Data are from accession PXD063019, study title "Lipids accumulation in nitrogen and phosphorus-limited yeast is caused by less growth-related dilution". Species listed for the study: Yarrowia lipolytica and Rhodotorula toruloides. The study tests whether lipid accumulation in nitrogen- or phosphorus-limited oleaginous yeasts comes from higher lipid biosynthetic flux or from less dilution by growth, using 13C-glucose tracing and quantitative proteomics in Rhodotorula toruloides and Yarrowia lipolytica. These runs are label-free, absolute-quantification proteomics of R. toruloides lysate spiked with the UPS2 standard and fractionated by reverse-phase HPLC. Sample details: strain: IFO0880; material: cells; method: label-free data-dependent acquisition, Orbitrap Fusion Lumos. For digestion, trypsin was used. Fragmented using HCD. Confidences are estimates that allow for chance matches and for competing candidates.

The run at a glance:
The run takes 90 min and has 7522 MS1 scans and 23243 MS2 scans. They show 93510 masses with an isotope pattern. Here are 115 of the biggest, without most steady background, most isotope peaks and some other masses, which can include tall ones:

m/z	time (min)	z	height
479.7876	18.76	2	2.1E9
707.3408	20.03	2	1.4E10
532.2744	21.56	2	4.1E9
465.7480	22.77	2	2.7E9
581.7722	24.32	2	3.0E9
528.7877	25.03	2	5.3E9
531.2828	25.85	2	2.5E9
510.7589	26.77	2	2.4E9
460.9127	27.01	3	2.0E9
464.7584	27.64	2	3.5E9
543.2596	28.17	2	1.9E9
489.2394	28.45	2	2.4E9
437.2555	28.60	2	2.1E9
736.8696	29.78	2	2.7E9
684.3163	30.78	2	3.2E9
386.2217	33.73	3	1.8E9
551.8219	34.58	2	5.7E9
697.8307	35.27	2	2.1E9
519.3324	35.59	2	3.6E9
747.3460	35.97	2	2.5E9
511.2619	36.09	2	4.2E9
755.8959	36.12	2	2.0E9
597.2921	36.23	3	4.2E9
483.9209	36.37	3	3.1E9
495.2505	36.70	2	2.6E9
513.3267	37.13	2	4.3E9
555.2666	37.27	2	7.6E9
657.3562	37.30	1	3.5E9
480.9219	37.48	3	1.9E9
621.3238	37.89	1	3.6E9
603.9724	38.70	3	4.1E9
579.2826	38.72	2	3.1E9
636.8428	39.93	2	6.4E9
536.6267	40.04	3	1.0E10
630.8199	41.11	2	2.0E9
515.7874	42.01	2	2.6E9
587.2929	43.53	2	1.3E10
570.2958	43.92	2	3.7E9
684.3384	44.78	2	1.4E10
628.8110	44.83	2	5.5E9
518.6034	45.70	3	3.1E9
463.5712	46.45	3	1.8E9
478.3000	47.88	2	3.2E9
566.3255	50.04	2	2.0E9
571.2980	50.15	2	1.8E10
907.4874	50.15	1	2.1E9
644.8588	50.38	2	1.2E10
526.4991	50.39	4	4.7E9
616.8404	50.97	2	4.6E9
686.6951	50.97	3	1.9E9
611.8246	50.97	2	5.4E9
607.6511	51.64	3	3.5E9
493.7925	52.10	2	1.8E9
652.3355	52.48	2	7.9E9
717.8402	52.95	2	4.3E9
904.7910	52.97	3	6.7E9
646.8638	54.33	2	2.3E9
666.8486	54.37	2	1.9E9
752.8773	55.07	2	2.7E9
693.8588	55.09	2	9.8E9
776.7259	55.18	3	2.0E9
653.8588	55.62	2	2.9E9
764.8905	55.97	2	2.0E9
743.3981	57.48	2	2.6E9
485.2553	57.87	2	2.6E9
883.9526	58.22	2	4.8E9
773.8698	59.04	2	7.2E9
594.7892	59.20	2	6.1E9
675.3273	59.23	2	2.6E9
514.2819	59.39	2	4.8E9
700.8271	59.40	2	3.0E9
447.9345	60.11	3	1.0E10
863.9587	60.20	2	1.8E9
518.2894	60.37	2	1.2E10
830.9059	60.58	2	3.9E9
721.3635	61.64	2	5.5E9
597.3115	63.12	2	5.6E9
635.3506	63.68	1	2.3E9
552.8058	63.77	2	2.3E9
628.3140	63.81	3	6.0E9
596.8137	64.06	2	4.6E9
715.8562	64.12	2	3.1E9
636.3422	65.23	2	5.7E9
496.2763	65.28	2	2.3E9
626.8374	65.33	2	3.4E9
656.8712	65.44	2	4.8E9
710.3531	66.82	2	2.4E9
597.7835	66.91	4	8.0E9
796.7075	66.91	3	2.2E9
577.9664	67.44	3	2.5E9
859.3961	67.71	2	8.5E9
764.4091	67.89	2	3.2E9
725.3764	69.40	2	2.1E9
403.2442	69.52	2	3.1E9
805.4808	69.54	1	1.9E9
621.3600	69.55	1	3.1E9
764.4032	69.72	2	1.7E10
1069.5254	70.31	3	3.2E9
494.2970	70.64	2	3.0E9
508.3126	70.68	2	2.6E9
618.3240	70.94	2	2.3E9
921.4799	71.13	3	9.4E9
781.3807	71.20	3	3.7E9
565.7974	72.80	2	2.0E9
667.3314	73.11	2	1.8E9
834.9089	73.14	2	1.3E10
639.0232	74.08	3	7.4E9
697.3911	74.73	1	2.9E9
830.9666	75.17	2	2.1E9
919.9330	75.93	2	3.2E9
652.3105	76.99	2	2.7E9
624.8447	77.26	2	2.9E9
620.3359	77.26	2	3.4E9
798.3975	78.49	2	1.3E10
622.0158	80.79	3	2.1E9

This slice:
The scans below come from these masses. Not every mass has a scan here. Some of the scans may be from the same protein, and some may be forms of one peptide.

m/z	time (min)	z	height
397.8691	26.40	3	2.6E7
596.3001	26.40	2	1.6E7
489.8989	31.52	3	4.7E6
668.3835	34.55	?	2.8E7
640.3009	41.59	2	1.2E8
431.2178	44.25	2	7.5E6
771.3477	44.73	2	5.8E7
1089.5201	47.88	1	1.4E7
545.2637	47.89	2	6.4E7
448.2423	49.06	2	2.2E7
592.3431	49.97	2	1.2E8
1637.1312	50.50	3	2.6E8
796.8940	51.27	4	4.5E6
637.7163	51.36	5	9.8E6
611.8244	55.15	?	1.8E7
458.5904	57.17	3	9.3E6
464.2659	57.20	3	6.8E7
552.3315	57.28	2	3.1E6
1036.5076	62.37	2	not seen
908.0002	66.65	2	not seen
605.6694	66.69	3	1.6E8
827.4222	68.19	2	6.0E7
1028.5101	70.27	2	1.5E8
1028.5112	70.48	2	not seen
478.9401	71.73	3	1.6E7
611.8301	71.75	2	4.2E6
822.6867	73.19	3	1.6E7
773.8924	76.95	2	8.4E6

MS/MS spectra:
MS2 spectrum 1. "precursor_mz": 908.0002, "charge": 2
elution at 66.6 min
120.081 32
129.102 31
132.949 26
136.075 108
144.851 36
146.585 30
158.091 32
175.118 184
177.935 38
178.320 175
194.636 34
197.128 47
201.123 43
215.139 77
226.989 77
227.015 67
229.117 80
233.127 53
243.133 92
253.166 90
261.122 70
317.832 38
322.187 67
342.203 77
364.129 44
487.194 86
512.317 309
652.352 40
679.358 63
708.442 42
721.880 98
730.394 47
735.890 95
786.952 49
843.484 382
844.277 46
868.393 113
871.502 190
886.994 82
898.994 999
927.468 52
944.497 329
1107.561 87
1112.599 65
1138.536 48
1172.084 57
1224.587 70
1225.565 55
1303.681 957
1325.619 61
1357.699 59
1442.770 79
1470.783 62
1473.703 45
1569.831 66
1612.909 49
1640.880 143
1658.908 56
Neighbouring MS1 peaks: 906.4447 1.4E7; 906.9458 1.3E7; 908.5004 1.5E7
Likeliest peptide: ELLRPVYPGSMNLVAR
Confidence: secure
What each peak is: {"136.075": "imm(Y)", "158.091": "y1-NH3", "175.118": "y1", "197.128": "int(PV)", "215.139": "a2", "233.127": "int(YP-CO)", "243.133": "b2", "261.122": "int(YP)", "487.194": "int(PGSMN)", "512.317": "b4", "652.352": "y12^2", "679.358": "b12^2", "708.442": "b6", "721.880": "y13-NH3^2", "730.394": "y13^2", "735.890": "b13^2", "786.952": "y14^2", "843.484": "y15^2", "871.502": "b7", "898.994": "precursor-H2O^2", "927.468": "y9-NH3", "944.497": "y9", "1107.561": "y10", "1112.599": "b10", "1303.681": "y12", "1357.699": "b12", "1442.770": "y13-NH3", "1470.783": "b13", "1569.831": "b14", "1640.880": "b15"}

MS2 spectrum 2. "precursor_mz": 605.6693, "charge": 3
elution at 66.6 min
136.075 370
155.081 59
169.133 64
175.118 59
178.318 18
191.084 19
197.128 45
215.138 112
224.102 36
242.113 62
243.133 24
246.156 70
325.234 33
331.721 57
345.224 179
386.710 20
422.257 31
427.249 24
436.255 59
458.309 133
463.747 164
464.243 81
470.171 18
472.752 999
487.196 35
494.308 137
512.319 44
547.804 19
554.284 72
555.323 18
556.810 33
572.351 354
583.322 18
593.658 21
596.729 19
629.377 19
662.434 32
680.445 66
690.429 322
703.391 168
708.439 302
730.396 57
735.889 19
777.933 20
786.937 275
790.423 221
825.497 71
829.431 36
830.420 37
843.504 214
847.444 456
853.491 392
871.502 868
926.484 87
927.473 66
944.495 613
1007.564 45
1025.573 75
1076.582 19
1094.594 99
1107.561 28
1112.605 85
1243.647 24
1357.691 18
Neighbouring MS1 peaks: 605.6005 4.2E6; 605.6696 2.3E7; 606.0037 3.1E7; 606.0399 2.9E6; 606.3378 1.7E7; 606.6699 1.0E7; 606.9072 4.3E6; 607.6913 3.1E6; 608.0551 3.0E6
The same neutral mass as scan 1, at another charge and at about the same time. Recurring here: that scan's b10, b12, b13^2, y1, y9, y10, y13^2 and y14^2.
Likeliest peptide: ELLRPVYPGSMNLVAR
Confidence: secure
What each peak is: {"136.075": "imm(Y)", "155.081": "int(PG)", "169.133": "int(PV-CO)", "175.118": "y1", "197.128": "int(PV)", "215.138": "a2", "224.102": "int(PGS-H2O)", "242.113": "int(PGS)", "243.133": "b2", "246.156": "y2", "345.224": "y3", "386.710": "y7-H2O^2", "427.249": "b7-H2O^2", "436.255": "b7^2", "458.309": "y4", "463.747": "y9-H2O^2", "464.243": "y9-NH3^2", "472.752": "y9^2", "487.196": "int(PGSMN)", "494.308": "b4-H2O", "512.319": "b4", "547.804": "b10-H2O^2", "554.284": "y10^2", "555.323": "y5-NH3", "556.810": "b10^2", "572.351": "y5", "680.445": "a6", "690.429": "b6-H2O", "703.391": "y6", "708.439": "b6", "730.396": "y13^2", "735.889": "b13^2", "777.933": "y14-H2O^2", "786.937": "y14^2", "790.423": "y7", "829.431": "y8-H2O", "830.420": "y8-NH3", "843.504": "a7", "847.444": "y8", "853.491": "b7-H2O", "871.502": "b7", "926.484": "y9-H2O", "927.473": "y9-NH3", "944.495": "y9", "1007.564": "b9-H2O", "1025.573": "b9", "1094.594": "b10-H2O", "1107.561": "y10", "1112.605": "b10", "1243.647": "b11", "1357.691": "b12"}

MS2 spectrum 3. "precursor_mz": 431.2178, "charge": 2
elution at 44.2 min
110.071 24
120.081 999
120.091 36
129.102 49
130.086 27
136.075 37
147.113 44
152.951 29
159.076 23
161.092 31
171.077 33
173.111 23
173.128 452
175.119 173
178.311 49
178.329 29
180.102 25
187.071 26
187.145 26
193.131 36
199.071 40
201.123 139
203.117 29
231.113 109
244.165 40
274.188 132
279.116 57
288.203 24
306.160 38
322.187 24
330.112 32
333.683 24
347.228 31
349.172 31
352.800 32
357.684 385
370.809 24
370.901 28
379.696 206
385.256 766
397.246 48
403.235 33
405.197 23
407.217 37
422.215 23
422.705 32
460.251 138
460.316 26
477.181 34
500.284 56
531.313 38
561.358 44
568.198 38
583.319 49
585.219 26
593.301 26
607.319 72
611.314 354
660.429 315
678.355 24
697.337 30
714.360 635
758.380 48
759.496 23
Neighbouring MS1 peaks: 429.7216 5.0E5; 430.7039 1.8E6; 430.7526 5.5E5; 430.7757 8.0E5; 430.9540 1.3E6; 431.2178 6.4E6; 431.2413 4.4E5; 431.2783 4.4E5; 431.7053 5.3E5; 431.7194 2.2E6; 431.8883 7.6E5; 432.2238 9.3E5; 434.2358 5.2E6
Likeliest peptide: FMT(-h2o)DPIR
Confidence: probable
What each peak is: {"120.081": "imm(F)", "171.077": "int(T(-h2o)D-CO)", "175.119": "y1", "199.071": "int(T(-h2o)D)", "279.116": "b2", "288.203": "y2", "330.112": "int(MT(-h2o)D)", "349.172": "y6-NH3^2", "357.684": "y6^2", "385.256": "y3", "422.215": "precursor-H2O^2", "422.705": "precursor-NH3^2", "477.181": "b4", "500.284": "y4", "583.319": "y5", "697.337": "y6-NH3", "714.360": "y6"}

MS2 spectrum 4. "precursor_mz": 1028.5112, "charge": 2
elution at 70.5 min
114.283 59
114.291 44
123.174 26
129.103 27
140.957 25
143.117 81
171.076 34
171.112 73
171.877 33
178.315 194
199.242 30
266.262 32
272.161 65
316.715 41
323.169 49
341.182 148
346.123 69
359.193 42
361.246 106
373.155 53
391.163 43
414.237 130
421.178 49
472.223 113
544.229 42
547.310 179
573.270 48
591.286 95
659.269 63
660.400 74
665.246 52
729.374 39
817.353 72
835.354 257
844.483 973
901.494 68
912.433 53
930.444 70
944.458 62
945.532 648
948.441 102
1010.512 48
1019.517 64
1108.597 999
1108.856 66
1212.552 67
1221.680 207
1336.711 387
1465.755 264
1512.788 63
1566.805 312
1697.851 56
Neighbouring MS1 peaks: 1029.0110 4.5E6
Likeliest peptide: AVTSMTEDIYTPSLGETIK
Confidence: secure
What each peak is: {"129.103": "y1-H2O", "143.117": "a2", "171.112": "b2", "272.161": "b3", "341.182": "b4-H2O", "359.193": "b4", "361.246": "y3", "421.178": "int(TSMT)", "472.223": "b5-H2O", "547.310": "y5", "573.270": "b6-H2O", "591.286": "b6", "660.400": "y6", "817.353": "b8-H2O", "835.354": "b8", "844.483": "y8", "945.532": "y9", "948.441": "b9", "1019.517": "precursor-H2O^2", "1108.597": "y10", "1212.552": "b11", "1221.680": "y11", "1336.711": "y12", "1465.755": "y13", "1566.805": "y14", "1697.851": "y15"}

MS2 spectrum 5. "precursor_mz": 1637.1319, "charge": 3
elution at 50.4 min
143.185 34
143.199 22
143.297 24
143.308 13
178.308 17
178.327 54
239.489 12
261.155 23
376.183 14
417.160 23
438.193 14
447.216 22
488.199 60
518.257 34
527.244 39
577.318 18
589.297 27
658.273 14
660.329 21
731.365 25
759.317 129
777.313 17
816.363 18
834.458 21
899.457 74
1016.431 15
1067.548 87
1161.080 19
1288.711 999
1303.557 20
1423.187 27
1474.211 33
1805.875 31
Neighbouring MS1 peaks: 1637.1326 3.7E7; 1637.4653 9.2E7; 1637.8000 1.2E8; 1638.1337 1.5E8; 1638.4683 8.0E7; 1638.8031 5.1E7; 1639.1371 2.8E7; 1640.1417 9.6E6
Likeliest peptide: no confident match

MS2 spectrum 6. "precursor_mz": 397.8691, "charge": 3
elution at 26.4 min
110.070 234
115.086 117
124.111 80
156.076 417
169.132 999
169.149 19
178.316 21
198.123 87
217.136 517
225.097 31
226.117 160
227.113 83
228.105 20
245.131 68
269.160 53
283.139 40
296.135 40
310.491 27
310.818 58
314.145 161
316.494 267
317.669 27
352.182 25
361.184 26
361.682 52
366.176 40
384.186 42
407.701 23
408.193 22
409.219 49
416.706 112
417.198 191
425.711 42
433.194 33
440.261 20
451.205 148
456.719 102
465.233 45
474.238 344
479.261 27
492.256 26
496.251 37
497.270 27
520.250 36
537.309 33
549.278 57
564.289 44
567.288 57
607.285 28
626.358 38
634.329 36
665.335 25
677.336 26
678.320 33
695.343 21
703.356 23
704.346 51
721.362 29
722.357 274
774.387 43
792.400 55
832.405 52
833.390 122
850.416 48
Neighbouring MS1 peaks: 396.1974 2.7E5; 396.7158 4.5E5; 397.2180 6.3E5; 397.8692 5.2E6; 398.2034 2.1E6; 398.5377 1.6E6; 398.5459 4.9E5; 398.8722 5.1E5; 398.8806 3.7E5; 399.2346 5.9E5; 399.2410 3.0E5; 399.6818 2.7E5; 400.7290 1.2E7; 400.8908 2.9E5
Likeliest peptide: LMPQGTIHSAH
Confidence: secure
What each peak is: {"110.070": "imm(H)", "156.076": "y1", "198.123": "int(PQ-CO)", "217.136": "a2", "225.097": "int(HS)", "226.117": "int(PQ)", "227.113": "y2", "245.131": "b2", "283.139": "int(PQG)", "296.135": "y3-H2O", "314.145": "y3", "316.494": "y9^3", "361.682": "y7^2", "384.186": "int(PQGT)", "409.219": "int(GTIH)", "416.706": "y8-H2O^2", "417.198": "y8-NH3^2", "425.711": "y8^2", "433.194": "y4-H2O", "451.205": "y4", "465.233": "y9-H2O^2", "474.238": "y9^2", "497.270": "int(PQGTI)", "564.289": "y5", "634.329": "int(PQGTIH)", "665.335": "y6", "704.346": "y7-H2O", "722.357": "y7", "832.405": "y8-H2O", "833.390": "y8-NH3", "850.416": "y8"}

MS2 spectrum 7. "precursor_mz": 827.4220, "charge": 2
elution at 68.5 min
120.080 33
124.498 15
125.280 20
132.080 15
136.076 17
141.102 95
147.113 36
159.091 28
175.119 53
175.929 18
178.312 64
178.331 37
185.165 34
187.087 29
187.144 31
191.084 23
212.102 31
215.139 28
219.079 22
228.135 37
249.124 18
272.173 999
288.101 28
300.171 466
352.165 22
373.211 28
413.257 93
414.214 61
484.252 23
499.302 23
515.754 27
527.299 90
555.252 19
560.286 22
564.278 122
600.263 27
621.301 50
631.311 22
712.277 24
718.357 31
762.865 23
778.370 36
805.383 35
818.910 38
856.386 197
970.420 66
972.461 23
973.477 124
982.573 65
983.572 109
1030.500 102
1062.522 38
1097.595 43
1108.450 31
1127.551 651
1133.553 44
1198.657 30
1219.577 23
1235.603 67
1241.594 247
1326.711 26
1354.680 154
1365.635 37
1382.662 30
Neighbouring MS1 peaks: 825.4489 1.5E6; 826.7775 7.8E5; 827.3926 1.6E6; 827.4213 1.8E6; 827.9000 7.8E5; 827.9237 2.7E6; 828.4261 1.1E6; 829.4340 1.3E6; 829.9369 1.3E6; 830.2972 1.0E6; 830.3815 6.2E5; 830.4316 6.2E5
Likeliest peptide: IWINPGPASSFPDPR
Confidence: secure
What each peak is: {"120.080": "imm(F)", "159.091": "imm(W)", "175.119": "y1", "212.102": "int(NP)", "228.135": "int(IN)", "272.173": "y2", "300.171": "b2", "413.257": "b3", "414.214": "int(WIN)", "484.252": "y4", "499.302": "a4", "515.754": "y10^2", "527.299": "b4", "564.278": "y11^2", "621.301": "y12^2", "718.357": "y6", "805.383": "y7", "818.910": "precursor-NH3^2", "973.477": "y9", "1030.500": "y10", "1127.551": "y11", "1241.594": "y12", "1354.680": "y13"}

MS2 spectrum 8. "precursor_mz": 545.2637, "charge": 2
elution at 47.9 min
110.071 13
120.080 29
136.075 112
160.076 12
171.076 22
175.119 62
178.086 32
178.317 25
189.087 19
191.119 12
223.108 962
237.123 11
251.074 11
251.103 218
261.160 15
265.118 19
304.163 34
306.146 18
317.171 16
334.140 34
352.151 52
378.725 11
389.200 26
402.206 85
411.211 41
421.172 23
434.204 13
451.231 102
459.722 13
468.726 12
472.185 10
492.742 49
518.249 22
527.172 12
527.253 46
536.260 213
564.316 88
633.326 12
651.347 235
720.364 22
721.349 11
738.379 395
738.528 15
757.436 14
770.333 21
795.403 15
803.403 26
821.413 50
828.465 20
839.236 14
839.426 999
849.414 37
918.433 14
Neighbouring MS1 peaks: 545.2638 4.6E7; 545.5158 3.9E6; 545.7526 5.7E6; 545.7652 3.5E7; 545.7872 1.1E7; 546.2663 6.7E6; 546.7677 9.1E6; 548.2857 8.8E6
Likeliest peptide: SYTSSLFER
Confidence: secure
What each peak is: {"120.080": "imm(F)", "136.075": "imm(Y)", "171.076": "int(TS-H2O)", "175.119": "y1", "189.087": "int(TS)", "223.108": "a2", "237.123": "int(YT-CO)", "251.103": "b2", "261.160": "int(LF)", "265.118": "int(YT)", "304.163": "y2", "317.171": "y5-H2O^2", "334.140": "b3-H2O", "352.151": "b3", "411.211": "y7-H2O^2", "421.172": "b4-H2O", "434.204": "y3-NH3", "451.231": "y3", "492.742": "y8-H2O^2", "536.260": "precursor-H2O^2", "564.316": "y4", "651.347": "y5", "720.364": "y6-H2O", "721.349": "y6-NH3", "738.379": "y6", "821.413": "y7-H2O", "839.426": "y7"}

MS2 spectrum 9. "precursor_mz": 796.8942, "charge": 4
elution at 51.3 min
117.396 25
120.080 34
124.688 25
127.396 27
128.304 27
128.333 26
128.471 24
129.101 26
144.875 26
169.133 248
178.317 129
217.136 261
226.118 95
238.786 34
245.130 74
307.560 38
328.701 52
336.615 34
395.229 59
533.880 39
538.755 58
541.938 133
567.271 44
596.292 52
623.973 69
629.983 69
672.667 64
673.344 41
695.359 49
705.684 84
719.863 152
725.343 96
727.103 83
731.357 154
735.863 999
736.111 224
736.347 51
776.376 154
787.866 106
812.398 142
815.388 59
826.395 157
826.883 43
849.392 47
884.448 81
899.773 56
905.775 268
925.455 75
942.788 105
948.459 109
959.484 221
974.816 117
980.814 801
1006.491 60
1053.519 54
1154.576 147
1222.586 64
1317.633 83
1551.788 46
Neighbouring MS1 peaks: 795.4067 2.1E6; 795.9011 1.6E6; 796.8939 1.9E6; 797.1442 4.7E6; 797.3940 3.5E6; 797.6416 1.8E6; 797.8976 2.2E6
Likeliest peptide: LMPQGTIHSAHM(ox)LVTPHYTQVTGTGDFTK
Confidence: secure
What each peak is: {"120.080": "imm(F)", "129.101": "y1-H2O", "217.136": "a2", "245.130": "b2", "395.229": "y3", "567.271": "y5", "725.343": "y7", "735.863": "y27^4", "736.111": "y27^4 13C", "776.376": "y14^2", "815.388": "y22^3", "826.395": "y8", "826.883": "y15^2", "905.775": "y25^3", "925.455": "y9", "948.459": "y26^3", "980.814": "y27^3", "1006.491": "y18^2", "1053.519": "y10", "1154.576": "y11", "1222.586": "y22^2", "1317.633": "y12"}

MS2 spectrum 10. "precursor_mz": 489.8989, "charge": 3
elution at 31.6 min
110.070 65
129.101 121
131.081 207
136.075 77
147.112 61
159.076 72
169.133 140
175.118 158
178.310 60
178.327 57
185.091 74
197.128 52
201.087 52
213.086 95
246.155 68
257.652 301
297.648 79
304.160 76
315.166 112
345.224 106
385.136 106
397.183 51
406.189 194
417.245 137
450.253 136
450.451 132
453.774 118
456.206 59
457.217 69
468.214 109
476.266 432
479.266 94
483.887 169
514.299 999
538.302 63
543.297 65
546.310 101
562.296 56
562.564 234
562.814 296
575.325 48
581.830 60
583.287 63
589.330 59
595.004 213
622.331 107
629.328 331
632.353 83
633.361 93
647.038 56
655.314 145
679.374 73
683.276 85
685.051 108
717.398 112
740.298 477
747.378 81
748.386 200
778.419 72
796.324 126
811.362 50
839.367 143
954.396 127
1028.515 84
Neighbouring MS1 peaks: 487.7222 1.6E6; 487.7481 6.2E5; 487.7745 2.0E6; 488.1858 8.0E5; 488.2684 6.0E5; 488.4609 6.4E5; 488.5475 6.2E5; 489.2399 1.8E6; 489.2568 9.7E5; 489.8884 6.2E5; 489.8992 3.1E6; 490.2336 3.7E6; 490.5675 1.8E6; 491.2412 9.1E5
Likeliest peptide: SAGSHGADGVDPLER
Confidence: secure
What each peak is: {"110.070": "imm(H)", "131.081": "a2", "159.076": "b2", "175.118": "y1", "185.091": "int(DP-CO)", "213.086": "int(DP)", "257.652": "y4^2", "304.160": "y2", "315.166": "y5^2", "417.245": "y3", "483.887": "precursor-H2O^3", "514.299": "y4", "583.287": "y11^2", "629.328": "y5", "655.314": "y13^2", "683.276": "b8", "740.298": "b9", "839.367": "b10", "954.396": "b11", "1028.515": "y10"}

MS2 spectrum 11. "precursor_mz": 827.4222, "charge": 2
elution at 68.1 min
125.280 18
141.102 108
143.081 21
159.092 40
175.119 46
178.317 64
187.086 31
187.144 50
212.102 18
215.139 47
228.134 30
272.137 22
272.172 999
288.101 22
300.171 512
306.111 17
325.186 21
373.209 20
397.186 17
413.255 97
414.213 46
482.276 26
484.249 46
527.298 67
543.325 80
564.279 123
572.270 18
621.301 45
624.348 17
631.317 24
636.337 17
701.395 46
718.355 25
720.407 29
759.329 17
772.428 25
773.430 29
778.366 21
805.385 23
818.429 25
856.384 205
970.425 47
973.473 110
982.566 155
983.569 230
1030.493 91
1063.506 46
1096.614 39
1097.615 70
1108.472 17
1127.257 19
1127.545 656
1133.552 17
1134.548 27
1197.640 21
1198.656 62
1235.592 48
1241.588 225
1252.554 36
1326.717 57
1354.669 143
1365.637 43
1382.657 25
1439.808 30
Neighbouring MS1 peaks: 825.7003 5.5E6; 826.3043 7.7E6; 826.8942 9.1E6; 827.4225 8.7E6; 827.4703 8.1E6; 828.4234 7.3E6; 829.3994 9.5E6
The same precursor as scan 7 and at about the same time. Recurring here: scan 7's y7, y9, y10, y11, y11^2, y12, y12^2 and y13.
Likeliest peptide: IWINPGPASSFPDPR
Confidence: secure
What each peak is: {"159.092": "imm(W)", "175.119": "y1", "212.102": "int(NP)", "228.134": "int(IN)", "272.172": "y2", "300.171": "b2", "325.186": "int(INP)", "413.255": "b3", "414.213": "int(WIN)", "484.249": "y4", "527.298": "b4", "564.279": "y11^2", "621.301": "y12^2", "624.348": "b5", "631.317": "y5", "718.355": "y6", "805.385": "y7", "973.473": "y9", "1030.493": "y10", "1127.545": "y11", "1241.588": "y12", "1354.669": "y13", "1365.637": "b13-NH3", "1382.657": "b13"}

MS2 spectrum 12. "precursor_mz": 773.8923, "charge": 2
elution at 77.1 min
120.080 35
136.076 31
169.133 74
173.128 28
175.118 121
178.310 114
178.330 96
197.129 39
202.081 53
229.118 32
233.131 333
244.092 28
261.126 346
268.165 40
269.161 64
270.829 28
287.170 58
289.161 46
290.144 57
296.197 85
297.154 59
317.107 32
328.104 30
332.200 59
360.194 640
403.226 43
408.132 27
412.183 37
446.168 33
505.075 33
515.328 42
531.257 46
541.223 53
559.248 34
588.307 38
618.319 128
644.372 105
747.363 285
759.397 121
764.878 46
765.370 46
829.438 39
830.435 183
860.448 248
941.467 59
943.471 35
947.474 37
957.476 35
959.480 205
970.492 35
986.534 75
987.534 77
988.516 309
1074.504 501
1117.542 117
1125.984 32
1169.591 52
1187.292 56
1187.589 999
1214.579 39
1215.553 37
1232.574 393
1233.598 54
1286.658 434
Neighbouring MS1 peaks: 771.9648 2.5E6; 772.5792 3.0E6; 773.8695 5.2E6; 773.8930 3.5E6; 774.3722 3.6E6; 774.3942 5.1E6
Likeliest peptide: M(ox)LVLDEADELLNR
Confidence: secure
What each peak is: {"175.118": "y1", "197.129": "b2-CH4SO", "229.118": "int(LD)", "233.131": "a2", "261.126": "b2", "289.161": "y2", "296.197": "b3-CH4SO", "332.200": "a3", "360.194": "b3", "515.328": "y4", "588.307": "b5", "644.372": "y5", "759.397": "y6", "830.435": "y7", "941.467": "y8-H2O", "959.480": "y8", "1074.504": "y9", "1187.589": "y10", "1286.658": "y11"}

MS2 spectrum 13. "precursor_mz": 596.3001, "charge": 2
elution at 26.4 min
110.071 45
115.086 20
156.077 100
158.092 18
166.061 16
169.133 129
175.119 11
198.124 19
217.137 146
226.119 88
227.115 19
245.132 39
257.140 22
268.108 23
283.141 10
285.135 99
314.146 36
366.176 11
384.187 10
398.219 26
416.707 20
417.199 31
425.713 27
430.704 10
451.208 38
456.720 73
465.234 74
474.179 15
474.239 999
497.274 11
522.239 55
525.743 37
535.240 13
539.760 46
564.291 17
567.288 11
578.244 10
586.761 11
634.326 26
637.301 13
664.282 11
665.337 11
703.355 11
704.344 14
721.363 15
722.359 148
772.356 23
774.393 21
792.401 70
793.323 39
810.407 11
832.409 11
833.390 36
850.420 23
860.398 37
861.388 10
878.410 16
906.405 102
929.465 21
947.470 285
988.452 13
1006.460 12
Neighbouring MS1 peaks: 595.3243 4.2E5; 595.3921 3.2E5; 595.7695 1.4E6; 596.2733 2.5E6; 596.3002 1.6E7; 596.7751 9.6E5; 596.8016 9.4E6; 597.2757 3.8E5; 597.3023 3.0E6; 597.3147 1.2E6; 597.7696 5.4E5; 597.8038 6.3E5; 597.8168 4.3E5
The same neutral mass as scan 6, at another charge and at about the same time. Recurring here: scan 6's y3, y4, y5, y6, y7, y8, y8^2 and y9^2.
Likeliest peptide: LMPQGTIHSAH
Confidence: secure
What each peak is: {"110.071": "imm(H)", "156.077": "y1", "198.124": "int(PQ-CO)", "217.137": "a2", "226.119": "int(PQ)", "227.115": "y2", "245.132": "b2", "283.141": "int(PQG)", "314.146": "y3", "384.187": "int(PQGT)", "416.707": "y8-H2O^2", "417.199": "y8-NH3^2", "425.713": "y8^2", "451.208": "y4", "465.234": "y9-H2O^2", "474.239": "y9^2", "497.274": "int(PQGTI)", "539.760": "y10^2", "564.291": "y5", "665.337": "y6", "704.344": "y7-H2O", "722.359": "y7", "832.409": "y8-H2O", "833.390": "y8-NH3", "850.420": "y8", "929.465": "y9-H2O", "947.470": "y9"}

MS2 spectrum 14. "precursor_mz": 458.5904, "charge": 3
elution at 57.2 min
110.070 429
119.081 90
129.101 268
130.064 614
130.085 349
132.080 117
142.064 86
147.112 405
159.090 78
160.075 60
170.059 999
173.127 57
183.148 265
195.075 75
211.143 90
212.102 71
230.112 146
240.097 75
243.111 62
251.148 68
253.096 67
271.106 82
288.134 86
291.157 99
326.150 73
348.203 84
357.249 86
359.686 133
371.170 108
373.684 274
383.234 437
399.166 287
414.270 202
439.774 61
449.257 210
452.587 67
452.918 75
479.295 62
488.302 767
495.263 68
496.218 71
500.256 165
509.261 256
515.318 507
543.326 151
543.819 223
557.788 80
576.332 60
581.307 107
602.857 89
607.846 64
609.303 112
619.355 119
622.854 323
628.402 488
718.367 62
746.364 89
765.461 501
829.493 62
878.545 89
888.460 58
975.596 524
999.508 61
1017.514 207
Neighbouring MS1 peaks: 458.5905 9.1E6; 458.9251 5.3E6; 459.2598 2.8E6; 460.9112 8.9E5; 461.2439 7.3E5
Likeliest peptide: WTQ(-nh3)PIHLTGPLK
Confidence: favoured
What each peak is: {"110.070": "imm(H)", "129.101": "y1-H2O", "130.085": "y1-NH3", "147.112": "y1", "159.090": "imm(W)", "183.148": "int(PI-CO)", "211.143": "int(PI)", "251.148": "int(IH)", "288.134": "b2", "348.203": "int(PIH)", "357.249": "y3", "371.170": "a3", "373.684": "b6^2", "383.234": "y7^2", "399.166": "b3", "414.270": "y4", "439.774": "y8^2", "452.587": "precursor-H2O^3", "452.918": "precursor-NH3^3", "479.295": "y9-H2O^2", "488.302": "y9^2", "496.218": "b4", "500.256": "b9-H2O^2", "509.261": "b9^2", "515.318": "y5", "543.819": "y10^2", "557.788": "b10^2", "581.307": "a5", "609.303": "b5", "619.355": "int(PIHLTG)", "628.402": "y6", "718.367": "a6", "746.364": "b6", "765.461": "y7", "878.545": "y8", "975.596": "y9", "999.508": "b9-H2O", "1017.514": "b9"}

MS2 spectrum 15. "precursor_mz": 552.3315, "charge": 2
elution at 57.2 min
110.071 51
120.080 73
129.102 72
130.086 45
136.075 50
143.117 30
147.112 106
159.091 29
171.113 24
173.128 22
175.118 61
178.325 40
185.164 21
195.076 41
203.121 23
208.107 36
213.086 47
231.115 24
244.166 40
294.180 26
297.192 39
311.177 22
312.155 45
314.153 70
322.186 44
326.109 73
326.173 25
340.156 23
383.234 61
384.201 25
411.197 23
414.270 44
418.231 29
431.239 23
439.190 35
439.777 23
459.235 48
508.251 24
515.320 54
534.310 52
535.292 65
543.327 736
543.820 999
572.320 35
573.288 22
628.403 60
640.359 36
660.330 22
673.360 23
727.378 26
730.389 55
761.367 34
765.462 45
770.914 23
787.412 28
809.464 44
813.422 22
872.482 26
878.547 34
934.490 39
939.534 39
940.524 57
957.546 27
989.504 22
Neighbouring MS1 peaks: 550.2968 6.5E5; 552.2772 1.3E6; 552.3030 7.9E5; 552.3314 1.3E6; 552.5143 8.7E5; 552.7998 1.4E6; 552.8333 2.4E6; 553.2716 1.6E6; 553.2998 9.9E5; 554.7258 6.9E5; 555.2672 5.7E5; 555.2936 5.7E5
Likeliest peptide: QPIHLTGPLK
Confidence: secure
What each peak is: {"110.071": "imm(H)", "129.102": "y1-H2O", "130.086": "y1-NH3", "147.112": "y1", "208.107": "b2-H2O", "383.234": "y7^2", "414.270": "y4", "439.777": "y8^2", "459.235": "b4-NH3", "515.320": "y5", "543.327": "precursor-H2O^2", "543.820": "precursor-NH3^2", "572.320": "b5-NH3", "628.403": "y6", "673.360": "b6-NH3", "730.389": "b7-NH3", "765.462": "y7", "878.547": "y8", "939.534": "b9-H2O", "940.524": "b9-NH3", "957.546": "b9"}

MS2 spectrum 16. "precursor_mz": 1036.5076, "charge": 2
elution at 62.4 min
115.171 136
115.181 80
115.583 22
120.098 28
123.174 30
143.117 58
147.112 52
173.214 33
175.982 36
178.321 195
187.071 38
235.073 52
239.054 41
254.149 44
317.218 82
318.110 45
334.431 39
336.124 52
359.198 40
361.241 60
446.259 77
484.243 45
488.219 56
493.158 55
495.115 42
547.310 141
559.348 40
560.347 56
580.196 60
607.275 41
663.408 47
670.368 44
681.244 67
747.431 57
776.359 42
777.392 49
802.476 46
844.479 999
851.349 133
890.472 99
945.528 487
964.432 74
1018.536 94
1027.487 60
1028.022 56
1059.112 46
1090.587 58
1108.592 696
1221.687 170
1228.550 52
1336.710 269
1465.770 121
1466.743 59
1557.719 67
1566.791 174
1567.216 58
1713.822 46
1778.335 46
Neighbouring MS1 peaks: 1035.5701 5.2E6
Relative to scan 4, this peptide measures about 15.99 Da heavier. Recurring here: scan 4's y5, y8, y9, y10, y11, y12, y13 and y14. Shifted by that mass: that scan's b6 to 607.275, b8 to 851.349, b9 to 964.432, b11 to 1228.550, y15 to 1713.822.
Likeliest peptide: AVTSM(ox)TEDIYTPSLGETIK
Confidence: secure
What each peak is: {"143.117": "a2", "147.112": "y1", "187.071": "int(GE)", "235.073": "int(SM(ox))", "254.149": "b3-H2O", "318.110": "int(TSM(ox)-H2O)", "336.124": "int(TSM(ox))", "359.198": "b4", "361.241": "y3", "484.243": "int(PSLGE)", "488.219": "b5-H2O", "493.158": "int(M(ox)TED)", "547.310": "y5", "607.275": "b6", "747.431": "y7", "844.479": "y8", "851.349": "b8", "945.528": "y9", "964.432": "b9", "1027.487": "precursor-H2O^2", "1090.587": "y10-H2O", "1108.592": "y10", "1221.687": "y11", "1228.550": "b11", "1336.710": "y12", "1465.770": "y13", "1566.791": "y14", "1713.822": "y15"}

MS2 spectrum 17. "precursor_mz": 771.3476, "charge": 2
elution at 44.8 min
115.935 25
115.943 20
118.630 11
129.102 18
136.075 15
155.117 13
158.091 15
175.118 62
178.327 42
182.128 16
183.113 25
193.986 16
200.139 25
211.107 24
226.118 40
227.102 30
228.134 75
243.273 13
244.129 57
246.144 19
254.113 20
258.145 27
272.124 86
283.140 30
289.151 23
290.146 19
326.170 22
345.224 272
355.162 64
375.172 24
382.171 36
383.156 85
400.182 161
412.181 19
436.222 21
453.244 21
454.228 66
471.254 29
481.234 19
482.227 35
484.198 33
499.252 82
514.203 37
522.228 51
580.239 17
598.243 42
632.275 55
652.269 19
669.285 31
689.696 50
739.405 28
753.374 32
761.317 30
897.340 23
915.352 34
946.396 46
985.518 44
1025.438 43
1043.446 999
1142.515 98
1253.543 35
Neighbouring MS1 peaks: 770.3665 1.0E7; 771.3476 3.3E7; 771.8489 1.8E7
Likeliest peptide: N(deam)GVQVPGQEGEAC(nem)K
Confidence: probable
What each peak is: {"129.102": "y1-H2O", "200.139": "int(VQ-CO)", "228.134": "int(VQ)", "244.129": "a3", "254.113": "b3-H2O", "272.124": "b3", "283.140": "int(PGQ)", "375.172": "y2", "382.171": "b4-H2O", "383.156": "b4-NH3", "400.182": "b4", "412.181": "int(PGQE)", "471.254": "a5", "481.234": "b5-H2O", "482.227": "b5-NH3", "499.252": "b5", "522.228": "y9^2", "632.275": "y5", "761.317": "y6", "946.396": "y8", "1025.438": "y9-H2O", "1043.446": "y9", "1142.515": "y10", "1253.543": "y11-NH3"}

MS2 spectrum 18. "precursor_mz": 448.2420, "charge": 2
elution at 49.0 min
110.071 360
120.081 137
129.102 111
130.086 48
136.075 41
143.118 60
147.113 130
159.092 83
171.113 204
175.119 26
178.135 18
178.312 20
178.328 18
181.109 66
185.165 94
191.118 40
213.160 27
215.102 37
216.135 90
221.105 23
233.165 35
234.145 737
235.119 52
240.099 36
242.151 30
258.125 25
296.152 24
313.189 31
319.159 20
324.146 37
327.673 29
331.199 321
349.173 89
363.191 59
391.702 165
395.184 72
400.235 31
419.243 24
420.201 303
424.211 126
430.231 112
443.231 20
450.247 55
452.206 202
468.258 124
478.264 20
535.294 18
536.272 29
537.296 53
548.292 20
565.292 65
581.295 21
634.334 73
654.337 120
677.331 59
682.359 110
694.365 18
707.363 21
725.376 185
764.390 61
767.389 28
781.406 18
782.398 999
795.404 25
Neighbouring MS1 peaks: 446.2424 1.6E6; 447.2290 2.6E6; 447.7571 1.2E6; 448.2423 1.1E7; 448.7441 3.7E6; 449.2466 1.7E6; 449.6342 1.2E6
Likeliest peptide: unidentified

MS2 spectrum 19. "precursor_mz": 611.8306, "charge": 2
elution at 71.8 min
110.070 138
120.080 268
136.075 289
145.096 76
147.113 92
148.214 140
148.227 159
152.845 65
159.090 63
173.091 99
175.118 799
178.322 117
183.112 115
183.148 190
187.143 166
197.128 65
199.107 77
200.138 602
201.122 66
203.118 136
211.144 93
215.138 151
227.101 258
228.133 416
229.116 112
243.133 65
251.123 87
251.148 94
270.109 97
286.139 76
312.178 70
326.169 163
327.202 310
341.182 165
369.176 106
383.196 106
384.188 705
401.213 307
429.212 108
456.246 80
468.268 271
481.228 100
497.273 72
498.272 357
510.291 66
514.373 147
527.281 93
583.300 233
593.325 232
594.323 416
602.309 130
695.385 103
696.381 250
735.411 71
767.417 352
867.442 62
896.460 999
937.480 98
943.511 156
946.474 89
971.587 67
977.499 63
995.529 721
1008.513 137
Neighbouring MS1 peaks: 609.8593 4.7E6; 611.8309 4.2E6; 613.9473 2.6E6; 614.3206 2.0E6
Likeliest peptide: NLVEALDGVHR
Confidence: secure
What each peak is: {"110.070": "imm(H)", "175.118": "y1", "200.138": "a2", "228.133": "b2", "286.139": "int(LDG)", "312.178": "y2", "327.202": "b3", "456.246": "b4", "468.268": "y4", "498.272": "y9^2", "527.281": "b5", "583.300": "y5", "696.381": "y6", "767.417": "y7", "896.460": "y8", "995.529": "y9"}

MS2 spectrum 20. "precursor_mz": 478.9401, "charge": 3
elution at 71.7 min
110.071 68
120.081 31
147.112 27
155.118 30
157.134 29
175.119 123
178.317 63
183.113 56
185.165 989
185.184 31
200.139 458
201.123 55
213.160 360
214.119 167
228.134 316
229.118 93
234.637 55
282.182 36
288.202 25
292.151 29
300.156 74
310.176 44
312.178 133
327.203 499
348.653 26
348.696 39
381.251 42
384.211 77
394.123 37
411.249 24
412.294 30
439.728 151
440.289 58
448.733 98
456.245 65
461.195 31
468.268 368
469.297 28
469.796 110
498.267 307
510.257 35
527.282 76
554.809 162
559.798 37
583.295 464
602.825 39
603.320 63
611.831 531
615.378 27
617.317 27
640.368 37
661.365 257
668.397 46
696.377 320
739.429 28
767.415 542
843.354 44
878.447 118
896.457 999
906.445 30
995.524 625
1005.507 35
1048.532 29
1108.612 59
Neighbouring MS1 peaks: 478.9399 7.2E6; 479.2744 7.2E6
Compared with scan 19, this peptide measures about 212.15 Da heavier. The two peak together, so the shorter may have broken off the longer in the ion source. The peaks in common include that scan's y2, y4, y5, y6, y7, y8, y9 and y9^2. Shifted by that mass: that scan's b2 to 440.289 (b4 here), b4 to 668.397 (b6 here), b5 to 739.429 (b7 here).
Likeliest peptide: IVNLVEALDGVHR
Confidence: secure
What each peak is: {"110.071": "imm(H)", "175.119": "y1", "185.165": "a2", "200.139": "int(NL-CO)", "201.123": "int(VE-CO)", "213.160": "b2", "214.119": "int(VN)", "228.134": "int(NL)", "229.118": "int(VE)", "234.637": "y4^2", "292.151": "y5^2", "300.156": "int(VEA)", "310.176": "b3-NH3", "312.178": "y2", "327.203": "b3", "348.696": "y6^2", "384.211": "y7^2", "411.249": "y3", "412.294": "a4", "439.728": "y8-H2O^2", "440.289": "b4", "448.733": "y8^2", "456.245": "int(NLVE)", "468.268": "y4", "498.267": "y9^2", "554.809": "y10^2", "583.295": "y5", "602.825": "y11-H2O^2", "603.320": "y11-NH3^2", "611.831": "y11^2", "661.365": "y12^2", "668.397": "b6", "696.377": "y6", "739.429": "b7", "767.415": "y7", "878.447": "y8-H2O", "896.457": "y8", "995.524": "y9", "1108.612": "y10"}

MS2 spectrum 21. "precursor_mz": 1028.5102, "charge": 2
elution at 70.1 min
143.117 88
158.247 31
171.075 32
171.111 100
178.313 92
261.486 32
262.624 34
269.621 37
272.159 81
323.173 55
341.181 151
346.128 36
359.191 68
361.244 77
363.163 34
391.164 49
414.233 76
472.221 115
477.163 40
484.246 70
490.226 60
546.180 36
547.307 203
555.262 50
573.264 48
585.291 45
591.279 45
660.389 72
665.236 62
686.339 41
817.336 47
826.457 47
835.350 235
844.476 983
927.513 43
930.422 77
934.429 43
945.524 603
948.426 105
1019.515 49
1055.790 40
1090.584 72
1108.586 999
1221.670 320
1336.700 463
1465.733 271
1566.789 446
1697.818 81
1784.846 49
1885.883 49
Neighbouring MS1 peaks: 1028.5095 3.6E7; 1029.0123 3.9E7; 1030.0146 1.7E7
The same precursor as scan 4 and at about the same time. Recurring here: that scan's y8, y9, y10, y11, y12, y13, y14 and y15.
Likeliest peptide: AVTSMTEDIYTPSLGETIK
Confidence: secure
What each peak is: {"143.117": "a2", "171.111": "b2", "272.159": "b3", "341.181": "b4-H2O", "359.191": "b4", "361.244": "y3", "472.221": "b5-H2O", "477.163": "int(MTED)", "490.226": "b5", "547.307": "y5", "573.264": "b6-H2O", "591.279": "b6", "660.389": "y6", "817.336": "b8-H2O", "826.457": "y8-H2O", "835.350": "b8", "844.476": "y8", "927.513": "y9-H2O", "930.422": "b9-H2O", "945.524": "y9", "948.426": "b9", "1019.515": "precursor-H2O^2", "1090.584": "y10-H2O", "1108.586": "y10", "1221.670": "y11", "1336.700": "y12", "1465.733": "y13", "1566.789": "y14", "1697.818": "y15", "1784.846": "y16", "1885.883": "y17"}

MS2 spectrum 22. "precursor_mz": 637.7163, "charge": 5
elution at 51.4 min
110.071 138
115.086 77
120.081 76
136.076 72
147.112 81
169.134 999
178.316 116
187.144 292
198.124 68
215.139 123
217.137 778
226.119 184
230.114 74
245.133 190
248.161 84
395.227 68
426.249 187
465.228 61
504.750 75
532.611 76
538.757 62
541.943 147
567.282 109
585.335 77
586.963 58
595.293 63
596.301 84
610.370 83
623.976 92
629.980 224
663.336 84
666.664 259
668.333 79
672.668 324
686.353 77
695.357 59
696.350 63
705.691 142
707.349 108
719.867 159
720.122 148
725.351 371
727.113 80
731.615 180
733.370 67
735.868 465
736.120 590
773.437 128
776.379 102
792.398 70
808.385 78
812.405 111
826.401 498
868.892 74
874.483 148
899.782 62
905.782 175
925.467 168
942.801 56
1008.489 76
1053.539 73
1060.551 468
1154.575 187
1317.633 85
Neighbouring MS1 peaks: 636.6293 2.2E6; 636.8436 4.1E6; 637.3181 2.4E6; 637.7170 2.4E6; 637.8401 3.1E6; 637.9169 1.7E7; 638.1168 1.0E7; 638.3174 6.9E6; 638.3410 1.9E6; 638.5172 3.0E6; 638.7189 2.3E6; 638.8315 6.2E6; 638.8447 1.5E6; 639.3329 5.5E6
Same neutral mass as scan 9, in a different charge state and at about the same time. Shared peaks include scan 9's y7, y8, y9, y10, y11, y12, y14^2 and y25^3.
Likeliest peptide: LMPQGTIHSAHM(ox)LVTPHYTQVTGTGDFTK
Confidence: probable
Next best: LM(ox)PQGTIHSAHMLVTPHYTQVTGTGDFTK (outside chance)
What each peak is, assuming the first: {"110.071": "imm(H)", "120.081": "imm(F)", "136.076": "imm(Y)", "147.112": "y1", "217.137": "a2", "245.133": "b2", "248.161": "y2", "395.227": "y3", "567.282": "y5", "668.333": "y6", "707.349": "y7-H2O", "725.351": "y7", "776.379": "y14^2", "808.385": "y8-H2O", "826.401": "y8", "905.782": "y25^3", "925.467": "y9", "1053.539": "y10", "1154.575": "y11", "1317.633": "y12"}

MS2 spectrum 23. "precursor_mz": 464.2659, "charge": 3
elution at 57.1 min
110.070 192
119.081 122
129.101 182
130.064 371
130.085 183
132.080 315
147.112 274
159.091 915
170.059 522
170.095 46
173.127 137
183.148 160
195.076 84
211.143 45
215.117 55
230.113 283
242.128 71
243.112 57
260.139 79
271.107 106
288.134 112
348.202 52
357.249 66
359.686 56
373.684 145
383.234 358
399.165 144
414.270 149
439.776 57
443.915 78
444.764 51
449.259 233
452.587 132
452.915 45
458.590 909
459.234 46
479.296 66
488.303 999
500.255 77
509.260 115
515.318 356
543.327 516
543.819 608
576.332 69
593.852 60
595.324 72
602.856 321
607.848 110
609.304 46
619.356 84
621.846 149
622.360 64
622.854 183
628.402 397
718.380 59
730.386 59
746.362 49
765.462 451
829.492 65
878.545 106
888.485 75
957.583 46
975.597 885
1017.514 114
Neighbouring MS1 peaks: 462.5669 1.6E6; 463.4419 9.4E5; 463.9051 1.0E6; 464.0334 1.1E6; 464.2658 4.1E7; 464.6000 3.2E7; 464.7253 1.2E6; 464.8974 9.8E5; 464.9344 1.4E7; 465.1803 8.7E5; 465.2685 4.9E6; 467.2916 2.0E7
Against scan 15, the neutral mass is about 287.13 Da heavier. Shared peaks include scan 15's y1, y4, y5, y6, y7, y7^2, y8 and y8^2.
Likeliest peptide: WTQPIHLTGPLK
Confidence: secure
What each peak is: {"110.070": "imm(H)", "129.101": "y1-H2O", "130.085": "y1-NH3", "147.112": "y1", "159.091": "imm(W)", "183.148": "int(PI-CO)", "211.143": "int(PI)", "230.113": "int(TQ)", "260.139": "a2", "288.134": "b2", "348.202": "int(PIH)", "357.249": "y3", "373.684": "b6-NH3^2", "383.234": "y7^2", "399.165": "b3-NH3", "414.270": "y4", "439.776": "y8^2", "458.590": "precursor-NH3^3", "479.296": "y9-H2O^2", "488.303": "y9^2", "509.260": "b9-NH3^2", "515.318": "y5", "543.327": "y10-H2O^2", "543.819": "y10-NH3^2", "593.852": "y11-H2O^2", "602.856": "y11^2", "609.304": "b5-NH3", "619.356": "int(PIHLTG)", "628.402": "y6", "746.362": "b6-NH3", "765.462": "y7", "878.545": "y8", "957.583": "y9-H2O", "975.597": "y9", "1017.514": "b9-NH3"}

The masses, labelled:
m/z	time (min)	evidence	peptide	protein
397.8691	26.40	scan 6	LMPQGTIHSAH	Macrofage activating glycoprotein (A0A2T0AI09)
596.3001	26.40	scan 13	LMPQGTIHSAH	Macrofage activating glycoprotein (A0A2T0AI09)
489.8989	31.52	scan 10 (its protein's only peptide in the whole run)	SAGSHGADGVDPLER	Anp1-domain containing protein (A0A2S9ZXV0) (rests on one peptide)
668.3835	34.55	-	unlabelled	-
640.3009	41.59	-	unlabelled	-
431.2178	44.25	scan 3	FMT(-h2o)DPIR	RNA helicase (A0A061B629)
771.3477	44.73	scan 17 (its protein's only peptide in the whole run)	N(deam)GVQVPGQEGEAC(nem)K	BY PROTMAP: gi|472583331|gb|EMS20974.1| cytochrome c oxidase, subunit VIb [Rhodosporidium toruloides NP11] gi|647401755|emb|CDR48110.1| RHTO0S16e01464g1_1 [Rhodosporidium toruloides] (A0A0K3C9B5) (rests on one peptide)
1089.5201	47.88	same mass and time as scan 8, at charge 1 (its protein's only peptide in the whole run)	SYTSSLFER	FGENESH: predicted gene_11.83 protein (A0A0K3CR97) (rests on one peptide)
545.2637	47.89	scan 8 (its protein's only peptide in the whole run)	SYTSSLFER	FGENESH: predicted gene_11.83 protein (A0A0K3CR97) (rests on one peptide)
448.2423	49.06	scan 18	unlabelled	-
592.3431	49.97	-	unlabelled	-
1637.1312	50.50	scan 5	unlabelled	-
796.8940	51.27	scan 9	LMPQGTIHSAHM(ox)LVTPHYTQVTGTGDFTK	Macrofage activating glycoprotein (A0A2T0AI09)
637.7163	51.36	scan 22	LMPQGTIHSAHM(ox)LVTPHYTQVTGTGDFTK (site uncertain)	Macrofage activating glycoprotein (A0A2T0AI09)
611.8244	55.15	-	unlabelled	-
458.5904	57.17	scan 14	WTQ(-nh3)PIHLTGPLK (uncertain)	Cleavage and polyadenylation specificity factor subunit 2 (A0A511KIM6), if the peptide is right
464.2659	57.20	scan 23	WTQPIHLTGPLK	Cleavage and polyadenylation specificity factor subunit 2 (A0A511KIM6)
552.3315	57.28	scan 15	QPIHLTGPLK	Cleavage and polyadenylation specificity factor subunit 2 (A0A511KIM6)
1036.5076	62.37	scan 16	AVTSM(ox)TEDIYTPSLGETIK	Cleavage and polyadenylation specificity factor subunit 2 (A0A511KIM6)
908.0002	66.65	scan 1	ELLRPVYPGSMNLVAR	BY PROTMAP: gi|472584788|gb|EMS22363.1| UDP-glucose:glycoprotein glucosyltransferase [Rhodosporidium toruloides NP11] gi|647401077|emb|CDR47046.1| RHTO0S13e05138g1_1 [Rhodosporidium toruloides] (A0A0K3CW64)
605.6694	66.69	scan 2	ELLRPVYPGSMNLVAR	BY PROTMAP: gi|472584788|gb|EMS22363.1| UDP-glucose:glycoprotein glucosyltransferase [Rhodosporidium toruloides NP11] gi|647401077|emb|CDR47046.1| RHTO0S13e05138g1_1 [Rhodosporidium toruloides] (A0A0K3CW64)
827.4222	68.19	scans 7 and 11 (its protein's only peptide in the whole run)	IWINPGPASSFPDPR	BY PROTMAP: gi|647402510|emb|CDR48743.1| RHTO0S20e00408g1_1 [Rhodosporidium toruloides] (A0A0K3CQA9) (rests on one peptide)
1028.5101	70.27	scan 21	AVTSMTEDIYTPSLGETIK	Cleavage and polyadenylation specificity factor subunit 2 (A0A511KIM6)
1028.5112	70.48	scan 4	AVTSMTEDIYTPSLGETIK	Cleavage and polyadenylation specificity factor subunit 2 (A0A511KIM6)
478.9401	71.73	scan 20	IVNLVEALDGVHR	BY PROTMAP: gi|472584788|gb|EMS22363.1| UDP-glucose:glycoprotein glucosyltransferase [Rhodosporidium toruloides NP11] gi|647401077|emb|CDR47046.1| RHTO0S13e05138g1_1 [Rhodosporidium toruloides] (A0A0K3CW64)
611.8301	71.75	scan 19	NLVEALDGVHR	BY PROTMAP: gi|472584788|gb|EMS22363.1| UDP-glucose:glycoprotein glucosyltransferase [Rhodosporidium toruloides NP11] gi|647401077|emb|CDR47046.1| RHTO0S13e05138g1_1 [Rhodosporidium toruloides] (A0A0K3CW64)
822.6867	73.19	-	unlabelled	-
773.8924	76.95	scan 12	M(ox)LVLDEADELLNR	RNA helicase (A0A061B629)

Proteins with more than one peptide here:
- Scans 1, 2, 19 and 20: 3 peptides of BY PROTMAP: gi|472584788|gb|EMS22363.1| UDP-glucose:glycoprotein glucosyltransferase [Rhodosporidium toruloides NP11] gi|647401077|emb|CDR47046.1| RHTO0S13e05138g1_1 [Rhodosporidium toruloides] (FGENESH: predicted gene_18.98, A0A0K3CW64). These scans cover residues 536-551 and 783-795 of its 1693 residues.
- Scans 3 and 12: 2 peptides of RNA helicase (RHTO0S_07e08218g, A0A061B629). These scans cover residues 168-180 and 217-223 of its 396 residues.
- Scans 4, 15, 16, 21 and 23: 3 peptides of Cleavage and polyadenylation specificity factor subunit 2 (Rt10032_c10g4246, A0A511KIM6). These scans cover residues 234-245 and 772-790 of its 1013 residues. Scan 14 may belong here too.
- Scans 6, 9, 13 and 22: 2 peptides of Macrofage activating glycoprotein (AAT19DRAFT_8719, A0A2T0AI09). These scans cover residues 94-122 of its 403 residues.